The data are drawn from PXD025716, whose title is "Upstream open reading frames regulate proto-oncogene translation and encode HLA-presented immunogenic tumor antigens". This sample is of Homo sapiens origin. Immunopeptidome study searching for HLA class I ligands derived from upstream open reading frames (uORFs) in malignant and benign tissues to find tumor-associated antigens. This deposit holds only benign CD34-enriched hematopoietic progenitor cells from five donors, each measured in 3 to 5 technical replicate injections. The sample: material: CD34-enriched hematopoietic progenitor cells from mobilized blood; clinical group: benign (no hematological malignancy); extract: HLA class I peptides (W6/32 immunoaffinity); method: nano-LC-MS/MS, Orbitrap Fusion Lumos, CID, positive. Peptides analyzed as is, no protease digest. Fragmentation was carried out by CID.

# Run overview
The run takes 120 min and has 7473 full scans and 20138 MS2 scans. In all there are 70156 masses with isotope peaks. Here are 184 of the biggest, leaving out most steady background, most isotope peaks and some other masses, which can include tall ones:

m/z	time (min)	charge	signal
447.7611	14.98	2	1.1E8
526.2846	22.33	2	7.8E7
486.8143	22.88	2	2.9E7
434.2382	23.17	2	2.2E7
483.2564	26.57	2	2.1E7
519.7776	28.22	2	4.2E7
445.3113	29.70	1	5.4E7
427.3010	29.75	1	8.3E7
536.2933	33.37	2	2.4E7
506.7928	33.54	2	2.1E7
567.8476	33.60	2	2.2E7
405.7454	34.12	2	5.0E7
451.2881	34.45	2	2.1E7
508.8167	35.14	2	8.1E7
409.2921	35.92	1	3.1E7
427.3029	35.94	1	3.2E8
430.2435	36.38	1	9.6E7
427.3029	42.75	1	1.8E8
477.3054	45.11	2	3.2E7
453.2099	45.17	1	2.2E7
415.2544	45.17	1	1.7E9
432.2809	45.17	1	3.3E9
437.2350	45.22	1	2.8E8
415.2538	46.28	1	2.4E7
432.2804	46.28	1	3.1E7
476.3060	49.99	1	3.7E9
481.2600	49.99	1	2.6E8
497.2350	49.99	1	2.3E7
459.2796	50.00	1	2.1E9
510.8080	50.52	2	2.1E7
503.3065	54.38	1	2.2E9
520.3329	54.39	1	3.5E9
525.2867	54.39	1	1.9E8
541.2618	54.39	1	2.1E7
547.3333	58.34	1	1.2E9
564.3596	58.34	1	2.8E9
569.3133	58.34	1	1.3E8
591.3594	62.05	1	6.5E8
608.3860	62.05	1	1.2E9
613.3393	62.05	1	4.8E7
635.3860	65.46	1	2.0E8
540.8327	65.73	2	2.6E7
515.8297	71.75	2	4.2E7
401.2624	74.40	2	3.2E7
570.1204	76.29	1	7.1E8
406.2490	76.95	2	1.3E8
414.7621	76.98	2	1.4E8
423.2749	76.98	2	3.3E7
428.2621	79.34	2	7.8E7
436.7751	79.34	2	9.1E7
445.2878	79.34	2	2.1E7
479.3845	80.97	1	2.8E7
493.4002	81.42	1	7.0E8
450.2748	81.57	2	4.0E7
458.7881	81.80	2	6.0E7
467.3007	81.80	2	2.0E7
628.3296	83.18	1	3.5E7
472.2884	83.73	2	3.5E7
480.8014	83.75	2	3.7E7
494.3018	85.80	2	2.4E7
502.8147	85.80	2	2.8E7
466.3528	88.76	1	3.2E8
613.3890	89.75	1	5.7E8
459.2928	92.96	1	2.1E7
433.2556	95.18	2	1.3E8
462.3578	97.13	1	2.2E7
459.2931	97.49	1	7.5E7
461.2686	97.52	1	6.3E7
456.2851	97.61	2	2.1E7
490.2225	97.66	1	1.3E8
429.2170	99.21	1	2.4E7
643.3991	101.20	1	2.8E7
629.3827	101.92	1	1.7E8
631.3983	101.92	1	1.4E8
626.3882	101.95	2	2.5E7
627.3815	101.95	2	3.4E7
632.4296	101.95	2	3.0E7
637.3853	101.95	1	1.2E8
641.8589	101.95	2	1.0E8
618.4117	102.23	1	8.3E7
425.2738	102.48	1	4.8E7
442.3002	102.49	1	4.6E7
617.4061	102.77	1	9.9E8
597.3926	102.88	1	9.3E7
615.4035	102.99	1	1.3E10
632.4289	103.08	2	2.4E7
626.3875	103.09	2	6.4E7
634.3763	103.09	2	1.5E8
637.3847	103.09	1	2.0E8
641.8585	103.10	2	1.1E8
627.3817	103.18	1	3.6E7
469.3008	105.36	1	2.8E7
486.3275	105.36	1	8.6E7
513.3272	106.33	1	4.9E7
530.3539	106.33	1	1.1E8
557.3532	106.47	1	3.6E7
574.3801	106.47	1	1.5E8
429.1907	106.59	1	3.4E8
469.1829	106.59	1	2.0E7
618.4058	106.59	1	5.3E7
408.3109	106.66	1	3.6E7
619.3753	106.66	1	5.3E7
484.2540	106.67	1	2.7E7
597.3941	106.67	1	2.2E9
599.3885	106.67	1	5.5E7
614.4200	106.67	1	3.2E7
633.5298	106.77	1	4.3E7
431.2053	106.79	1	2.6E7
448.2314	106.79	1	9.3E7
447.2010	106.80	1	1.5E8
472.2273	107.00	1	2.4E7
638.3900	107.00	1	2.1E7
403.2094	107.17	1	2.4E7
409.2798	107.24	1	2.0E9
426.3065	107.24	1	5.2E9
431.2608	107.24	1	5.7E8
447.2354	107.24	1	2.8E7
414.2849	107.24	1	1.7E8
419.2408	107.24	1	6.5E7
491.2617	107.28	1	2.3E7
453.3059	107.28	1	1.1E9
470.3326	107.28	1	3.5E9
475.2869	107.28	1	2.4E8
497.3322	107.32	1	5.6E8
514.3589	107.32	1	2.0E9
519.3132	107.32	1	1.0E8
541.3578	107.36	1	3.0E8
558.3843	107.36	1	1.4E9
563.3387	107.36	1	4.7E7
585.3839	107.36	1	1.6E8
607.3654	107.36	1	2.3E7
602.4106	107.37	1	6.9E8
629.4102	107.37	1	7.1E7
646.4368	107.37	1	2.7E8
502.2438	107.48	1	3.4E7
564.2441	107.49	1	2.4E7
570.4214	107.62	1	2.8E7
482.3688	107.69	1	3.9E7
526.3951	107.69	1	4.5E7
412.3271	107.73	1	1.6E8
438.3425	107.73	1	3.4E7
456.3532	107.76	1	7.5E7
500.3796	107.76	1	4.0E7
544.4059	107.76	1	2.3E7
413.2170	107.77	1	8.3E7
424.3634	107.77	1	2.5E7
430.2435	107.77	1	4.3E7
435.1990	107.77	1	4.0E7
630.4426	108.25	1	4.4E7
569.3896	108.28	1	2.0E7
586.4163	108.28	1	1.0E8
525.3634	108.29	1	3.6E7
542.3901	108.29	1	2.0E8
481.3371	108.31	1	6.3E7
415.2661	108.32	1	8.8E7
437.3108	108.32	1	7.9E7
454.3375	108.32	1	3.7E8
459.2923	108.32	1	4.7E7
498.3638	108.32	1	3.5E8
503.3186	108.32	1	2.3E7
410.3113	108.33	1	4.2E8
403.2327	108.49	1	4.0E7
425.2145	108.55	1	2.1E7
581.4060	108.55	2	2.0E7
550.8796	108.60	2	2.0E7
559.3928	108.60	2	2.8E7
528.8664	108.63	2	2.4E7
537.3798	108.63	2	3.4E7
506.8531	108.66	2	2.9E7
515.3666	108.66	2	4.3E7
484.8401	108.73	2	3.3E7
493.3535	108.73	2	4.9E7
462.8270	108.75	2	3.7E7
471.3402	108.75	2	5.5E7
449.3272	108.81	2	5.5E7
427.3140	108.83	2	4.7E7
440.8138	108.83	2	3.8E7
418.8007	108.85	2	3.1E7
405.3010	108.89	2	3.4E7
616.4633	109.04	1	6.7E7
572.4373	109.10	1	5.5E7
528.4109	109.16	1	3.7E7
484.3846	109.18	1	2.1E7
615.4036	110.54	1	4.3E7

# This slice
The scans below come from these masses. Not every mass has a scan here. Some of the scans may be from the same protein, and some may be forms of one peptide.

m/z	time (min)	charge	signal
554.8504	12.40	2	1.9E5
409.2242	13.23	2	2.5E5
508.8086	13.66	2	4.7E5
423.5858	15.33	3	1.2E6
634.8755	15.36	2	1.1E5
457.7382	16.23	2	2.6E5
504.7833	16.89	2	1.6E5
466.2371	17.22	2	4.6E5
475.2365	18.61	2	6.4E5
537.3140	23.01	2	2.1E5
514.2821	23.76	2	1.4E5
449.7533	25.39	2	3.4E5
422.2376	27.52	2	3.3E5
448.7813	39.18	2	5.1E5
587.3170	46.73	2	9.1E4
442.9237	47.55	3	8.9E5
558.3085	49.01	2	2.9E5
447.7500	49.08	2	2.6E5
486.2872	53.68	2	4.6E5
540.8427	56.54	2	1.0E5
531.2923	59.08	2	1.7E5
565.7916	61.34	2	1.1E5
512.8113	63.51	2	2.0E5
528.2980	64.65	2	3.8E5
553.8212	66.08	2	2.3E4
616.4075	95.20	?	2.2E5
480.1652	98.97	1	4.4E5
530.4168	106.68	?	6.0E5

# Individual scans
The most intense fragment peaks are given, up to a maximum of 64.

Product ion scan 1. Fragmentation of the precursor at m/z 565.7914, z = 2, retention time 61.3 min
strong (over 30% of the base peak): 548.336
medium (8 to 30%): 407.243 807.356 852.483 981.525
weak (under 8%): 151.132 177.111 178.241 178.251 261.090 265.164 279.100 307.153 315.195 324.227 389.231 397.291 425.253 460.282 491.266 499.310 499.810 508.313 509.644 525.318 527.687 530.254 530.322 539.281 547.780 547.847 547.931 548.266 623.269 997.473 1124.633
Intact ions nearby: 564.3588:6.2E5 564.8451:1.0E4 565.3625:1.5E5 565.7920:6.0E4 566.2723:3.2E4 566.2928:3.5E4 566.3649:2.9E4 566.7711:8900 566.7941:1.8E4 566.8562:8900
Rank 1: IPIPSTGSVEM (90%)
From: Kunitz-type protease inhibitor 1 (SPINT1, O43278)
Ions assigned:
261.090	y_2-H2O+
279.100	y_2+
324.227	b_3+
508.313	b_5+
623.269	y_6+
807.356	y_8+
852.483	b_9+
981.525	b_10+

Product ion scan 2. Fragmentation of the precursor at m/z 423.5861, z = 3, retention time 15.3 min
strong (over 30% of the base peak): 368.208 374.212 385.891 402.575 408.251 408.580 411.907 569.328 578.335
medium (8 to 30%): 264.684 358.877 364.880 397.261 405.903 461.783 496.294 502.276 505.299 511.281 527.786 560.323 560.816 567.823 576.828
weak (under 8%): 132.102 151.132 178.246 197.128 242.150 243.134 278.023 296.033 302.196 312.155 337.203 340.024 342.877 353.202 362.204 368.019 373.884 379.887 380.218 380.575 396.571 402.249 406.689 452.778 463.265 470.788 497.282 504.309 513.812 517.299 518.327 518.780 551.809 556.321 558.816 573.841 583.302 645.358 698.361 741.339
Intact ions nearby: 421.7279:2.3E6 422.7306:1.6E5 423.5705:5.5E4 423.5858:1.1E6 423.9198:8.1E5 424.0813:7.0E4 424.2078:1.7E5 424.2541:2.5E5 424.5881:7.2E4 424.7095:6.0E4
Rank 1: VPRGVRKESQL (99%)
From: T-cell activation Rho GTPase-activating protein (TAGAP, Q8N103)
Ions assigned:
132.102	y_1+
197.128	b_2+
242.150	y_2-H2O+
243.134	y_2-NH3+
397.261	b_7++
452.778	b_8-H2O++
461.783	b_8++
496.294	b_9-H2O++
505.299	b_9++
560.323	b_10-H2O++
560.816	b_10-NH3++
569.328	b_10++
576.828	y_10-NH3++

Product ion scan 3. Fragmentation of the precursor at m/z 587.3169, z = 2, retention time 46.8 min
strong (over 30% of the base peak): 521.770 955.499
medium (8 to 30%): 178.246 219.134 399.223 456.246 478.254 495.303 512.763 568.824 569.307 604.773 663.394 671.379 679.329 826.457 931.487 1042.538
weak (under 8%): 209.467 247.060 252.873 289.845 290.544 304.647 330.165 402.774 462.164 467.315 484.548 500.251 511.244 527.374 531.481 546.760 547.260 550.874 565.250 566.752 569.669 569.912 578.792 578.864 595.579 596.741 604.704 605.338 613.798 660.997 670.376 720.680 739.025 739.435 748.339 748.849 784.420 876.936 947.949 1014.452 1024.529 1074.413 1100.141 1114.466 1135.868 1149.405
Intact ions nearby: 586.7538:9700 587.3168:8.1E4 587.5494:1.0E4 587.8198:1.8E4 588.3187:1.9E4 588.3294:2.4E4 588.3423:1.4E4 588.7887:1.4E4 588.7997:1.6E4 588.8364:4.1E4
Rank 1: RPQLPAYESL (99%)
From: Midasin (MDN1, Q9NU22)
Ions assigned:
219.134	y_2+
330.165	y_3-H2O+
478.254	b_8++
495.303	b_4+
511.244	y_4+
512.763	b_9-H2O++
521.770	b_9++
663.394	b_6+
679.329	y_6+
826.457	b_7+
955.499	b_8+
1024.529	b_9-H2O+
1042.538	b_9+

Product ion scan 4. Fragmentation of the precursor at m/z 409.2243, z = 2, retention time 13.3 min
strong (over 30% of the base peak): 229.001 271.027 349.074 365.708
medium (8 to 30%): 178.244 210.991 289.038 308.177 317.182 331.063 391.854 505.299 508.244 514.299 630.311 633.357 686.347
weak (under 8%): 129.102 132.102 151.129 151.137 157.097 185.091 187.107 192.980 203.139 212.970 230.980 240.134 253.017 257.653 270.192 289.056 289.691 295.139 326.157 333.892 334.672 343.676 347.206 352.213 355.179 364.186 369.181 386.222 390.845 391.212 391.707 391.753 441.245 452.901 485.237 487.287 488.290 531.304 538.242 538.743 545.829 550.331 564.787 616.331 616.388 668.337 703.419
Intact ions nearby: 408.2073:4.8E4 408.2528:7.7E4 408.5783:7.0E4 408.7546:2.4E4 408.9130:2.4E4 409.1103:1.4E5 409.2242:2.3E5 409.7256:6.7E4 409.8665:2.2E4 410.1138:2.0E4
Rank 1: SPQKSSAL (99%)
From: Zinc finger protein 585A (ZNF585A, Q6P3V2) (or a close relative)
Ions assigned:
132.102	y_1+
157.097	a_2+
185.091	b_2+
203.139	y_2+
295.139	b_3-H2O+
308.177	y_6-H2O++
317.182	y_6++
334.672	b_7-H2O++
343.676	b_7++
365.708	y_7++
441.245	b_4+
487.287	y_5-H2O+
505.299	y_5+
616.331	y_6-NH3+
633.357	y_6+
668.337	b_7-H2O+
686.347	b_7+

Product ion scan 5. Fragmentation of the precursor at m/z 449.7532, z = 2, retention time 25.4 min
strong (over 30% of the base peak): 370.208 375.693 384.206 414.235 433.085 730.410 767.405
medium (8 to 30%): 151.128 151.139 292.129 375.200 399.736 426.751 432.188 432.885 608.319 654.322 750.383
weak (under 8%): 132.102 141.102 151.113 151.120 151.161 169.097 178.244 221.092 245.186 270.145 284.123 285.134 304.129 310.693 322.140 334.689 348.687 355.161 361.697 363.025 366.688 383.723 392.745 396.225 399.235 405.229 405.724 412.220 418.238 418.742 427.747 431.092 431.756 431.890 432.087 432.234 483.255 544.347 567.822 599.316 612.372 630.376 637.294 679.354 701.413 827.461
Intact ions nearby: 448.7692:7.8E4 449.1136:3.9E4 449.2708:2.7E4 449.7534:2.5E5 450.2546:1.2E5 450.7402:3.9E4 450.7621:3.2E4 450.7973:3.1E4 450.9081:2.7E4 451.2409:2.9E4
Rank 1: APGEKGNIL (99%)
From: E3 ubiquitin-protein ligase UBR4 (UBR4, Q5T4S7)
Ions assigned:
132.102	y_1+
141.102	a_2+
169.097	b_2+
245.186	y_2+
284.123	int(PGE)
355.161	b_4+
375.200	b_8-H2O++
375.693	b_8-NH3++
384.206	b_8++
405.229	y_8-H2O++
405.724	y_8-NH3++
412.220	int(PGEK)
414.235	y_8++
483.255	b_5+
544.347	y_5+
637.294	b_7-NH3+
654.322	b_7+
730.410	y_7+
750.383	b_8-NH3+
767.405	b_8+
827.461	y_8+

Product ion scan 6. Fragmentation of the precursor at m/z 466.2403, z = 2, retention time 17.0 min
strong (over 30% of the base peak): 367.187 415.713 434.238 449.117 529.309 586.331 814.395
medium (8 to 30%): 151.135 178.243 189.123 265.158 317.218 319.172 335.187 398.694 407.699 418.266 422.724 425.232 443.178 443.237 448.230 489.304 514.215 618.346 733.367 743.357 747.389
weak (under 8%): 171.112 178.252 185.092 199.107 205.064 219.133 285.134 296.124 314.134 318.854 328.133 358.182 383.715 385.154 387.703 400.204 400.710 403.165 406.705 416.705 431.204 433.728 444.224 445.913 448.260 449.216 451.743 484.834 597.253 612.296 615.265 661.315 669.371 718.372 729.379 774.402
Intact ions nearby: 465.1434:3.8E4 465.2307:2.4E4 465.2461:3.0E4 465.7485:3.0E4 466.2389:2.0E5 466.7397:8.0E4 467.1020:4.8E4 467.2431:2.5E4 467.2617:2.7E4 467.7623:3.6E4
Rank 1: SPEEATKAV (99%)
From: Polyadenylate-binding protein 4 (PABPC4, Q13310) (or a close relative)
Ions assigned:
171.112	y_2-H2O+
185.092	b_2+
189.123	y_2+
296.124	b_3-H2O+
314.134	b_3+
317.218	y_3+
398.694	b_8-H2O++
407.699	b_8++
418.266	y_4+
422.724	y_8++
443.178	b_4+
489.304	y_5+
514.215	b_5+
597.253	b_6-H2O+
615.265	b_6+
618.346	y_6+
729.379	y_7-H2O+
743.357	b_7+
747.389	y_7+
814.395	b_8+
Probably co-isolated: TPM(ox)GPGRTV/2 at m/z 466.24, with b_2+ 199.107, y_2+ 219.133, b_4+ 403.165, y_5+ 529.309, y_6+ 586.331, y_7+ 733.367

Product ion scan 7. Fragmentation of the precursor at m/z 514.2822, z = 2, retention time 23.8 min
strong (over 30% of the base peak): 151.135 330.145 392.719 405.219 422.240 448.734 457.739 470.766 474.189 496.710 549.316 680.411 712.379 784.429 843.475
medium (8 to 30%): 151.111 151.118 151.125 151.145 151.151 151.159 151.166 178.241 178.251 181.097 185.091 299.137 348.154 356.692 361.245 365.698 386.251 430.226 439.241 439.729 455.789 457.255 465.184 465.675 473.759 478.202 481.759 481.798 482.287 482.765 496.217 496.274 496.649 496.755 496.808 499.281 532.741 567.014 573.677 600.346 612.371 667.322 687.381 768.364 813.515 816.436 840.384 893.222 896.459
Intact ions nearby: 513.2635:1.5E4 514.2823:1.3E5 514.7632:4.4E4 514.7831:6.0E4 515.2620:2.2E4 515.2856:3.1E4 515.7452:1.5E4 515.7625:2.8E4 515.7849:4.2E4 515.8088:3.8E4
Rank 1: SPYYRTKL (99%)
From: SAGA-associated factor 29 (SGF29, Q96ES7)
Ions assigned:
185.091	b_2+
330.145	b_3-H2O+
348.154	b_3+
361.245	y_3+
386.251	int(RTK)
422.240	y_6++
439.729	b_7-H2O++
448.734	b_7++
470.766	y_7++
549.316	int(YRTK)
667.322	b_5+
680.411	y_5+
768.364	b_6+
843.475	y_6+
896.459	b_7+

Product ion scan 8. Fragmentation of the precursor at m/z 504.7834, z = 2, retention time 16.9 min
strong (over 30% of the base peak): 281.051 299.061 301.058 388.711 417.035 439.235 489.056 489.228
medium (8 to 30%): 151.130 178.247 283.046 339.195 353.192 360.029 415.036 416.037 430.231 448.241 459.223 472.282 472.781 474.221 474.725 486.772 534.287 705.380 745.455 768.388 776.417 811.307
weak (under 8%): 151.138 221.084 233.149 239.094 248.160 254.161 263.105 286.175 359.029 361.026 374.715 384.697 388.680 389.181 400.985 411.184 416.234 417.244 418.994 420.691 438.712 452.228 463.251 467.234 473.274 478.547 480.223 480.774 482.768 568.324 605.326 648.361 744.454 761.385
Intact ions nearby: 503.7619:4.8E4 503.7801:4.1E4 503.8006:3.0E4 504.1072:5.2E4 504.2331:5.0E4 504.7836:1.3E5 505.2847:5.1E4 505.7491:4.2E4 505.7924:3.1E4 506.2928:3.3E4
Rank 1: RPLNSHATL (99%)
From: Midasin (MDN1, Q9NU22)
Ions assigned:
233.149	y_2+
254.161	b_2+
286.175	y_3-H2O+
353.192	b_6++
388.711	b_7++
430.231	b_8-H2O++
439.235	b_8++
452.228	int(LNSH)
568.324	b_5+
705.380	b_6+
776.417	b_7+

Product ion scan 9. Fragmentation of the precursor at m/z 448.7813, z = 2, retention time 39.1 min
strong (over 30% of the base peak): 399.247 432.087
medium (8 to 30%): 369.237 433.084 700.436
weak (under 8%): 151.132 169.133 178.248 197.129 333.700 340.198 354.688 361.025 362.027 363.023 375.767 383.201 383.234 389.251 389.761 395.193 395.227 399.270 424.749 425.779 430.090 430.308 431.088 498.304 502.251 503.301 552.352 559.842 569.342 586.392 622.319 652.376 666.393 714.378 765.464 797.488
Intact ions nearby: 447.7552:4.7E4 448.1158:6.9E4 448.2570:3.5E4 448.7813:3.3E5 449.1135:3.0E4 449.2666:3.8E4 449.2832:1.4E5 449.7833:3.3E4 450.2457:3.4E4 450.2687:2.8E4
Rank 1: VPNKLGGVL (99%)
From: Cytochrome b (MT-CYB, P00156)
Ions assigned:
169.133	a_2+
197.129	b_2+
333.700	b_7++
340.198	int(PNK)
383.234	b_8++
399.247	y_8++
552.352	b_5+
586.392	y_6+
666.393	b_7+
700.436	y_7+
765.464	b_8+
797.488	y_8+

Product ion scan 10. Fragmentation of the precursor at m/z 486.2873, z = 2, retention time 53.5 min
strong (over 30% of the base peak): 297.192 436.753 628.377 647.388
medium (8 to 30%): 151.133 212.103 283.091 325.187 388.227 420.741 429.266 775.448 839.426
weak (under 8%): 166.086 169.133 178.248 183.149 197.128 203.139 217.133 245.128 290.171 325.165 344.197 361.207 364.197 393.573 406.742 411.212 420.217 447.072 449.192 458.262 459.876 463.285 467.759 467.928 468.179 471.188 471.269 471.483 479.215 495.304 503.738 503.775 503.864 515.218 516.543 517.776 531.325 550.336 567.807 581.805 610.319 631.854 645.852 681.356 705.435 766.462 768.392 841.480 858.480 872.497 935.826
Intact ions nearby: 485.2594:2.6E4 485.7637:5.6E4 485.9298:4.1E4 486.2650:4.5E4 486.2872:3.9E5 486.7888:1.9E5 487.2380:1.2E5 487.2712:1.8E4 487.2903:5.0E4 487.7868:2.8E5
Rank 1: VPFPRVGSL (99%)
From: Decreased expression in renal and prostate cancer protein (DERPC, P0CG12)
Ions assigned:
169.133	a_2+
197.128	b_2+
290.171	b_5-H2O++
344.197	b_3+
388.227	y_7++
420.741	b_8++
436.753	y_8++
531.325	y_5+
628.377	y_6+
775.448	y_7+
872.497	y_8+

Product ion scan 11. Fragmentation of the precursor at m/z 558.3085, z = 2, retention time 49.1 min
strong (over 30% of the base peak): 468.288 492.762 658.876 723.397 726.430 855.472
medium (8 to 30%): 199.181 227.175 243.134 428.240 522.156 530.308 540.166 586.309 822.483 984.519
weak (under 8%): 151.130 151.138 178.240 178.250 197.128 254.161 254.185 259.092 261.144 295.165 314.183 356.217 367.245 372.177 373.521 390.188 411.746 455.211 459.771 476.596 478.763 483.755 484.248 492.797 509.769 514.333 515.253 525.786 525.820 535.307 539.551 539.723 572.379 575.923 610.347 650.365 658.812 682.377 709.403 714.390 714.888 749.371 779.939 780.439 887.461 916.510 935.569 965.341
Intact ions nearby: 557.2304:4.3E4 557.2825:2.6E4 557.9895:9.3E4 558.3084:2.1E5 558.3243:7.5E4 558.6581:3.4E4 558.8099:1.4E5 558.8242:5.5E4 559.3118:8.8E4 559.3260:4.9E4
Rank 1: RPIYPVEEL (99%)
From: Intraflagellar transport protein 57 homolog (IFT57, Q9NWB7)
Ions assigned:
197.128	int(PV)
243.134	y_2-H2O+
254.161	b_2+
259.092	int(EE)
261.144	y_2+
314.183	b_5++
367.245	b_3+
372.177	y_3-H2O+
390.188	y_3+
428.240	b_7++
455.211	int(PVEE)
483.755	b_8-H2O++
484.248	b_8-NH3++
492.762	b_8++
530.308	b_4+
586.309	y_5+
709.403	b_6-NH3+
726.430	b_6+
749.371	y_6+
855.472	b_7+
984.519	b_8+

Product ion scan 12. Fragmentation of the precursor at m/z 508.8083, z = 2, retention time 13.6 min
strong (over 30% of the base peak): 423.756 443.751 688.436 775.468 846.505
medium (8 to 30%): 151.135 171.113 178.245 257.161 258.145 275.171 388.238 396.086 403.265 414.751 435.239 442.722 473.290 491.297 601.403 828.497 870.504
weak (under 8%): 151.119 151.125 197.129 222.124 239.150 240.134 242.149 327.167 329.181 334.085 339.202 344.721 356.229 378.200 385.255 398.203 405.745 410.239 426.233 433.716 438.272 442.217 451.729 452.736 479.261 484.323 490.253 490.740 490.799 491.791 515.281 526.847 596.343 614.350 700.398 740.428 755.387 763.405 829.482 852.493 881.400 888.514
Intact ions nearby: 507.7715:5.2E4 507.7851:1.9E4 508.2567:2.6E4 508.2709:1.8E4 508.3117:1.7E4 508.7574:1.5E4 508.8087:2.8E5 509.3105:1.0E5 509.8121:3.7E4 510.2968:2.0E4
Rank 1: AVASSVVKQK (99%)
From: Histone deacetylase 7 (HDAC7, Q8WUI4)
Ions assigned:
171.113	b_2+
242.149	b_3+
257.161	y_2-H2O+
258.145	y_2-NH3+
275.171	y_2+
329.181	b_4+
344.721	y_6++
356.229	int(VKQ)
385.255	y_3-H2O+
388.238	y_7++
398.203	b_5-H2O+
403.265	y_3+
414.751	y_8-H2O++
423.756	y_8++
473.290	y_9++
484.323	y_4-H2O+
515.281	b_6+
596.343	b_7-H2O+
601.403	y_5+
614.350	b_7+
688.436	y_6+
775.468	y_7+
828.497	y_8-H2O+
829.482	y_8-NH3+
846.505	y_8+
852.493	b_9-H2O+
870.504	b_9+

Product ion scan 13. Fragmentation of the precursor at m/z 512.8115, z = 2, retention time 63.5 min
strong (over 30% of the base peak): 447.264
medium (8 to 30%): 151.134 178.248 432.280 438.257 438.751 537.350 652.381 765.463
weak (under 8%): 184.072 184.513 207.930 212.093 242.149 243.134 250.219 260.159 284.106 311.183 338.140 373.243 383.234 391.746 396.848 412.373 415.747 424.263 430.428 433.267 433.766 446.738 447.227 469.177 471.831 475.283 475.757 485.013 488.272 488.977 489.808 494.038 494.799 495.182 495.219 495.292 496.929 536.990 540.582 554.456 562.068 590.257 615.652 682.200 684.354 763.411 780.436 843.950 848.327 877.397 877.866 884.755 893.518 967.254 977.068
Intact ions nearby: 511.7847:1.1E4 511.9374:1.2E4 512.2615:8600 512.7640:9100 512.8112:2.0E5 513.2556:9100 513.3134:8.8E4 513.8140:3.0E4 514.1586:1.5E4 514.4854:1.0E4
Rank 1: GPRILDLQL (99%)
From: Leucine--tRNA ligase, cytoplasmic (LARS1, Q9P2J5)
Ions assigned:
242.149	y_2-H2O+
243.134	y_2-NH3+
260.159	y_2+
311.183	b_3+
373.243	y_3+
383.234	b_7++
424.263	b_4+
438.257	b_8-H2O++
438.751	b_8-NH3++
447.264	b_8++
488.272	y_4+
537.350	b_5+
652.381	b_6+
765.463	b_7+
893.518	b_8+

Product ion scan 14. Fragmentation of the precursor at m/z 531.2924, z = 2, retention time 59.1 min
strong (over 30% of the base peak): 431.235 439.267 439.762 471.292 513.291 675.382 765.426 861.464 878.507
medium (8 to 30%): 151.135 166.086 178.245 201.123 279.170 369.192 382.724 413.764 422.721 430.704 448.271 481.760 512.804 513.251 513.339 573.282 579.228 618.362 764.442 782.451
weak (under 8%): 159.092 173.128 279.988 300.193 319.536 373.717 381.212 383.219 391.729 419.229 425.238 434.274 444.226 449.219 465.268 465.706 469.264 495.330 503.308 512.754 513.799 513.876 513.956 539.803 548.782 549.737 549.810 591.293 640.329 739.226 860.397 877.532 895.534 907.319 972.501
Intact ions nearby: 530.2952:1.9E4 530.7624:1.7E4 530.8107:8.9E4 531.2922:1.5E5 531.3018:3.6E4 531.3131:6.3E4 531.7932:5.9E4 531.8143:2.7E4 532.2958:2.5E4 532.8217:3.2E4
Rank 1: VTWGFPNLK (99%)
From: Ribosomal protein uL30-like (RPL7L1, Q6DKI1)
Ions assigned:
159.092	W immonium
173.128	a_2+
201.123	b_2+
369.192	b_3-H2O+
422.721	y_7-NH3++
431.235	y_7++
444.226	b_4+
471.292	y_4+
481.760	y_8++
573.282	b_5-H2O+
591.293	b_5+
618.362	y_5+
675.382	y_6+
861.464	y_7+

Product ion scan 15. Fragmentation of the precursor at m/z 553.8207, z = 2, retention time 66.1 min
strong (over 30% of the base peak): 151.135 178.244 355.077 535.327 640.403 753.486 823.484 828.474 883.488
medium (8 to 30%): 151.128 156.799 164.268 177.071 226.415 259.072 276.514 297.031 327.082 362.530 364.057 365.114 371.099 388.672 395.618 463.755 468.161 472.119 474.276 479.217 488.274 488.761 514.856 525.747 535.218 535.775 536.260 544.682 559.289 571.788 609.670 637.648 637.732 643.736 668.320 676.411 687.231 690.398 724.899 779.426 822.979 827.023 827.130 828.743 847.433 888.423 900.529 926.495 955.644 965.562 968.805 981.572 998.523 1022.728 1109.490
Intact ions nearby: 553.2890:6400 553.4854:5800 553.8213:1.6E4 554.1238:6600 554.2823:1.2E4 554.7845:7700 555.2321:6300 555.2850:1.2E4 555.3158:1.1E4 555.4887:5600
Rank 1: SPVFQRLFL (65%)
From: Midasin (MDN1, Q9NU22), if the peptide is right
Ions assigned:
488.274	b_8++
559.289	b_5+
676.411	y_5+
823.484	y_6+
828.474	b_7+

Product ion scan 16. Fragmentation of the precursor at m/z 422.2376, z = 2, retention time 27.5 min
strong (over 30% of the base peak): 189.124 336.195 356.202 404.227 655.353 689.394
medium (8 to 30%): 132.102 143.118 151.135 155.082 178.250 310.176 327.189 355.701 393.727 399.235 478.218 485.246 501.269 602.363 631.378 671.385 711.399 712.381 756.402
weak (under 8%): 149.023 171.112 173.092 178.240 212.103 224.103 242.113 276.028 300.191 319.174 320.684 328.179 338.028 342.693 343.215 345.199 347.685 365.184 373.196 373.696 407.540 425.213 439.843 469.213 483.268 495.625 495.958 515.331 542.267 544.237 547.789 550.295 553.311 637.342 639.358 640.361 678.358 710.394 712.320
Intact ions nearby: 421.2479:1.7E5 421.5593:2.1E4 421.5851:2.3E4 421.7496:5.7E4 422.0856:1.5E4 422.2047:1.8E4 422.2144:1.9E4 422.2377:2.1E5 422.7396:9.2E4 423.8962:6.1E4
Rank 1: GPSSRGIGL (99%)
From: Decreased expression in renal and prostate cancer protein (DERPC, P0CG12)
Ions assigned:
132.102	y_1+
155.082	b_2+
171.112	y_2-H2O+
189.124	y_2+
224.103	b_3-H2O+
242.113	b_3+
319.174	b_7-H2O++
328.179	b_7++
336.195	y_7-H2O++
345.199	y_7++
347.685	b_8-H2O++
393.727	y_8++
485.246	b_5+
515.331	y_5+
542.267	b_6+
602.363	y_6+
637.342	b_7-H2O+
655.353	b_7+
671.385	y_7-H2O+
689.394	y_7+
712.381	b_8+

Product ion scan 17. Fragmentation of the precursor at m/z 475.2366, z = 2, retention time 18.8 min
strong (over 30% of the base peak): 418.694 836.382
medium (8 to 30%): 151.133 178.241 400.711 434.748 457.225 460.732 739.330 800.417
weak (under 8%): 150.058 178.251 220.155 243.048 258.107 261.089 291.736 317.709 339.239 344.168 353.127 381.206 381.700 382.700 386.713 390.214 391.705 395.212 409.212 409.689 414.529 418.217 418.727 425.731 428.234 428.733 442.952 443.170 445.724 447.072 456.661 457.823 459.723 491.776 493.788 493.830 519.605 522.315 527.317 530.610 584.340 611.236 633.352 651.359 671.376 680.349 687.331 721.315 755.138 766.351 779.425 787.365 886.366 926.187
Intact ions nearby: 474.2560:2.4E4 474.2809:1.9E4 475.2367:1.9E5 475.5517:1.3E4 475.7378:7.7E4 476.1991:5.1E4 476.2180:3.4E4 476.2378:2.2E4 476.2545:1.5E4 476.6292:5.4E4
Rank 1: IPKTSGSEM (99%)
From: Transcriptional regulator Kaiso (ZBTB33, Q86T24)
Ions assigned:
150.058	y_1+
261.089	y_2-H2O+
339.239	b_3+
391.705	b_8-H2O++
400.711	b_8++
409.689	y_8-H2O++
418.694	y_8++
527.317	b_5+
584.340	b_6+
611.236	y_6+
671.376	b_7+
721.315	y_7-H2O+
739.330	y_7+
800.417	b_8+
836.382	y_8+

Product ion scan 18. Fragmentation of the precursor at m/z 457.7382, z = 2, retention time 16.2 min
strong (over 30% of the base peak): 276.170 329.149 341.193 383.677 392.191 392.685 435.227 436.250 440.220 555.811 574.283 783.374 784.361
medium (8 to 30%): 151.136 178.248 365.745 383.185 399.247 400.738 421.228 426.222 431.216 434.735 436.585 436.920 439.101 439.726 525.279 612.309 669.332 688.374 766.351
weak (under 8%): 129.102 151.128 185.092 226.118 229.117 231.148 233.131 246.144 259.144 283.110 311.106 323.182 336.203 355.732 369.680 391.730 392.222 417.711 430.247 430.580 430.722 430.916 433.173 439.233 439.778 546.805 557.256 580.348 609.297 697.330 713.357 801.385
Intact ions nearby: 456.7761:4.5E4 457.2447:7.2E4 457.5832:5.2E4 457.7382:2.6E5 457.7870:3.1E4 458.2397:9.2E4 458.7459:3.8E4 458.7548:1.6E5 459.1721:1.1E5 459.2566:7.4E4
Rank 1: SPRPSSGNI (99%)
From: Bridging integrator 2 (BIN2, Q9UBW5)
Ions assigned:
185.092	b_2+
229.117	y_2-NH3+
246.144	y_2+
323.182	b_3-H2O+
341.193	b_3+
383.185	b_8-H2O++
383.677	b_8-NH3++
392.191	b_8++
525.279	b_5+
557.256	y_6-NH3+
574.283	y_6+
612.309	b_6+
669.332	b_7+
713.357	y_7-NH3+
766.351	b_8-NH3+
783.374	b_8+

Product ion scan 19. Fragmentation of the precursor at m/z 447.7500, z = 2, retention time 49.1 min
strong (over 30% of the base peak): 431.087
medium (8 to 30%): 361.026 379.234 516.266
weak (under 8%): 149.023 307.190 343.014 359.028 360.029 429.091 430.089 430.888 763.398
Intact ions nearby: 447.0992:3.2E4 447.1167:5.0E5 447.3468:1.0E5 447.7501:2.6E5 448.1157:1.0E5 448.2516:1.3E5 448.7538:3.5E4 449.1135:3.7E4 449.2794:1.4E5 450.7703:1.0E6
Rank 1: LPPAPGTEL (90%)
From: C-type mannose receptor 2 (MRC2, Q9UBG0)
Ions assigned:
379.234	b_4+
516.266	y_5+
763.398	b_8+

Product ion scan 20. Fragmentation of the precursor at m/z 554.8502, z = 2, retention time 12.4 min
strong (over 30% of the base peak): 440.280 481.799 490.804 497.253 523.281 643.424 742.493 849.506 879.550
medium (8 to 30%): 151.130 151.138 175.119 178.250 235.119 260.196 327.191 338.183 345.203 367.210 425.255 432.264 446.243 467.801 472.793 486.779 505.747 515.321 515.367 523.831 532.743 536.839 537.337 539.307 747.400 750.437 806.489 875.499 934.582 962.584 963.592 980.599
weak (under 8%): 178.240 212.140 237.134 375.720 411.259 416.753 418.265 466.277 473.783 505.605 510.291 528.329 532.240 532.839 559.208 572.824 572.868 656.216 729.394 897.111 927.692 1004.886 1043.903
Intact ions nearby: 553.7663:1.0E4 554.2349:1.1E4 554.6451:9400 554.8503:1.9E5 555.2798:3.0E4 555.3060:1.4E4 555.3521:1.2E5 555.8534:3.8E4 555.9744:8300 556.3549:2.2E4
Rank 1: KTHVQVIKR (99%)
From: Histone deacetylase 7 (HDAC7, Q8WUI4)
Ions assigned:
175.119	y_1+
212.140	b_2-H2O+
237.134	int(HV)
338.183	int(THV)
367.210	b_3+
440.280	y_7++
466.277	b_4+
481.799	y_8-H2O++
490.804	y_8++
515.367	y_4+
643.424	y_5+
742.493	y_6+
806.489	b_7+
879.550	y_7+
934.582	b_8+
962.584	y_8-H2O+
963.592	y_8-H2O+ iso1
980.599	y_8+

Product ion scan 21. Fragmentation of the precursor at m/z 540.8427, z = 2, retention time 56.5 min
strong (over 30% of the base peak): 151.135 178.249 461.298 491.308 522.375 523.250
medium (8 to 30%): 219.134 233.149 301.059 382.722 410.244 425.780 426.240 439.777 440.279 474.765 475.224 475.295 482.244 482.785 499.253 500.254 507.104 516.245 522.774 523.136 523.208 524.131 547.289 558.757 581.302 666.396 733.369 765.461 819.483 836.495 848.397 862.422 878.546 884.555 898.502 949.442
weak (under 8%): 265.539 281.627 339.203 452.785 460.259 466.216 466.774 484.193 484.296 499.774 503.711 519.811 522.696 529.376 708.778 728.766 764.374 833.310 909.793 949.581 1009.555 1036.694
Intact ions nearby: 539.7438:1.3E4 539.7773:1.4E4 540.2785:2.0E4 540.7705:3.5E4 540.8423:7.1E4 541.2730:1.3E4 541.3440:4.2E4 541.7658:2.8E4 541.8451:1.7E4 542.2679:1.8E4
Compared with scan 9, this peptide measures about 184.12 Da heavier. Recurring here: that scan's b_7+ and b_8+. Shifted by that mass, divided by the ion's charge: scan 9's b_8++ to 475.295 (b_10++ here), y_7+ to 884.555 (y_9+ here), y_8++ to 491.308 (y_10++ here).
Rank 1: VPNKLGGVLAL (99%)
From: Cytochrome b (MT-CYB, P00156)
Ions assigned:
439.777	b_9++
440.279	b_9++ iso1
475.295	b_10++
491.308	y_10++
666.396	b_7+
765.461	b_8+
878.546	b_9+
884.555	y_9+
949.581	b_10+

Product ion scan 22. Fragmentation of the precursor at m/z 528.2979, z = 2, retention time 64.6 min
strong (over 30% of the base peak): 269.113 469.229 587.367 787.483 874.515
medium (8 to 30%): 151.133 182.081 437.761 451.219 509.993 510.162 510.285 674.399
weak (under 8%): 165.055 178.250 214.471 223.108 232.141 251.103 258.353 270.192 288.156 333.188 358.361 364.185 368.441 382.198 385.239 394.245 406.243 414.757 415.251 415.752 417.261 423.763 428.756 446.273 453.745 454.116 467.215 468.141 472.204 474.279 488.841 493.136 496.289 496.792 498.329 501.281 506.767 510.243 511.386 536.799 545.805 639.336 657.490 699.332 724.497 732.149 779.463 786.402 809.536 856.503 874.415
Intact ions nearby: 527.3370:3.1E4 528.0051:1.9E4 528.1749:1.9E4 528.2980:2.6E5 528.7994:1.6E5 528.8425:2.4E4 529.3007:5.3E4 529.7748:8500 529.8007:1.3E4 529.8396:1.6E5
Rank 1: RLFGISLSY (99%)
From: H(+)/Cl(-) exchange transporter 7 (CLCN7, P51798)
Ions assigned:
182.081	y_1+
251.103	y_2-H2O+
269.113	y_2+
270.192	b_2+
288.156	int(SLS)
364.185	y_3-H2O+
382.198	y_3+
385.239	b_7-H2O++
394.245	b_7++
417.261	b_3+
428.756	b_8-H2O++
437.761	b_8++
451.219	y_4-H2O+
469.229	y_4+
474.279	b_4+
587.367	b_5+
639.336	y_6+
674.399	b_6+
786.402	y_7+
787.483	b_7+
856.503	b_8-H2O+
874.515	b_8+
Probably co-isolated: GTILIILTGR/2 at m/z 528.84, with y_2+ 232.141, y_3+ 333.188, y_4+ 446.273, b_5+ 498.329, b_7+ 724.497

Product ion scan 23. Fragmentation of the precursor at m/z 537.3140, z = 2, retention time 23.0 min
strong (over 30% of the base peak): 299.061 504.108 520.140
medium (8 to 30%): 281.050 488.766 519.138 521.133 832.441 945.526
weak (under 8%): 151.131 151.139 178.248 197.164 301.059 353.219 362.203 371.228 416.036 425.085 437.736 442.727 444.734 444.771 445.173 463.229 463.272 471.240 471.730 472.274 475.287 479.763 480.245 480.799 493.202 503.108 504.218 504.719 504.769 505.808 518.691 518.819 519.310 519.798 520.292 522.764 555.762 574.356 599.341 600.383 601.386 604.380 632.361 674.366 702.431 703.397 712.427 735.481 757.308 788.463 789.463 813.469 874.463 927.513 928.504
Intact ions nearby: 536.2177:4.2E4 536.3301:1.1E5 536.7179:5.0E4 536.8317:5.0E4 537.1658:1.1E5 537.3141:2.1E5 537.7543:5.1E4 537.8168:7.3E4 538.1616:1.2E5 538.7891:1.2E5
Rank 1: KLEEVLTNK (99%)
From: Glutathione S-transferase omega-1 (GSTO1, P78417)
Ions assigned:
353.219	b_3-H2O+
362.203	y_3+
371.228	b_3+
475.287	y_4+
574.356	y_5+
599.341	b_5+
703.397	y_6+
712.427	b_6+
813.469	b_7+
832.441	y_7+
927.513	b_8+
928.504	y_8-NH3+
945.526	y_8+

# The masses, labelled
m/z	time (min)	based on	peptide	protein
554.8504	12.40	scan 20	KTHVQVIKR	HDAC7
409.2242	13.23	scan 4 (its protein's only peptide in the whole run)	SPQKSSAL	ZNF585A (or a close relative) (rests on one peptide)
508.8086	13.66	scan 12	AVASSVVKQK	HDAC7
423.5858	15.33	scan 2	VPRGVRKESQL	TAGAP
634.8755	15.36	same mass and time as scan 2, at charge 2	VPRGVRKESQL	TAGAP
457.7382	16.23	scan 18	SPRPSSGNI	BIN2
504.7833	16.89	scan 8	RPLNSHATL	MDN1
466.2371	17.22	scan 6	SPEEATKAV	PABPC4 (or a close relative)
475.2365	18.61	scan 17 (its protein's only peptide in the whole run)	IPKTSGSEM	ZBTB33 (rests on one peptide)
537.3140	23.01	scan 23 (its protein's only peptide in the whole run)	KLEEVLTNK	GSTO1 (rests on one peptide)
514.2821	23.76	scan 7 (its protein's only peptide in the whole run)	SPYYRTKL	SGF29 (rests on one peptide)
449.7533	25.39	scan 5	APGEKGNIL	UBR4
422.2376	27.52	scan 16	GPSSRGIGL	DERPC
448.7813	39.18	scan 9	VPNKLGGVL	MT-CYB
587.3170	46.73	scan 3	RPQLPAYESL	MDN1
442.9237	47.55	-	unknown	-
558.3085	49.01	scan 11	RPIYPVEEL	IFT57
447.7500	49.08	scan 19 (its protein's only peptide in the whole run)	LPPAPGTEL	MRC2 (rests on one peptide)
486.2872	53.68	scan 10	VPFPRVGSL	DERPC
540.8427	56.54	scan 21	VPNKLGGVLAL	MT-CYB
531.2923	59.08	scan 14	VTWGFPNLK	RPL7L1
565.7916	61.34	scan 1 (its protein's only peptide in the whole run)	IPIPSTGSVEM	SPINT1 (rests on one peptide)
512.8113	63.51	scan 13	GPRILDLQL	LARS1
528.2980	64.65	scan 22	RLFGISLSY	CLCN7
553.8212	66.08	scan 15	SPVFQRLFL (uncertain)	MDN1, if the peptide is right
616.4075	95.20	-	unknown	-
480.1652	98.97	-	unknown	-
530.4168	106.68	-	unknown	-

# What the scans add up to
- Scans 3 and 8: 2 peptides of Midasin (MDN1, Q9NU22). These scans cover residues 455-463 and 3317-3326 of its 5596 residues. Scan 15 may belong here too.
- Scans 9 and 21: 2 peptides of Cytochrome b (MT-CYB, P00156). These scans cover residues 284-294 of its 380 residues.
- Scans 10 and 16: 2 peptides of Decreased expression in renal and prostate cancer protein (DERPC, P0CG12). These scans cover residues 318-326 and 490-498 of its 524 residues.
- Scans 12 and 20: 2 peptides of Histone deacetylase 7 (HDAC7, Q8WUI4). These scans cover residues 79-88 and 382-390 of its 952 residues.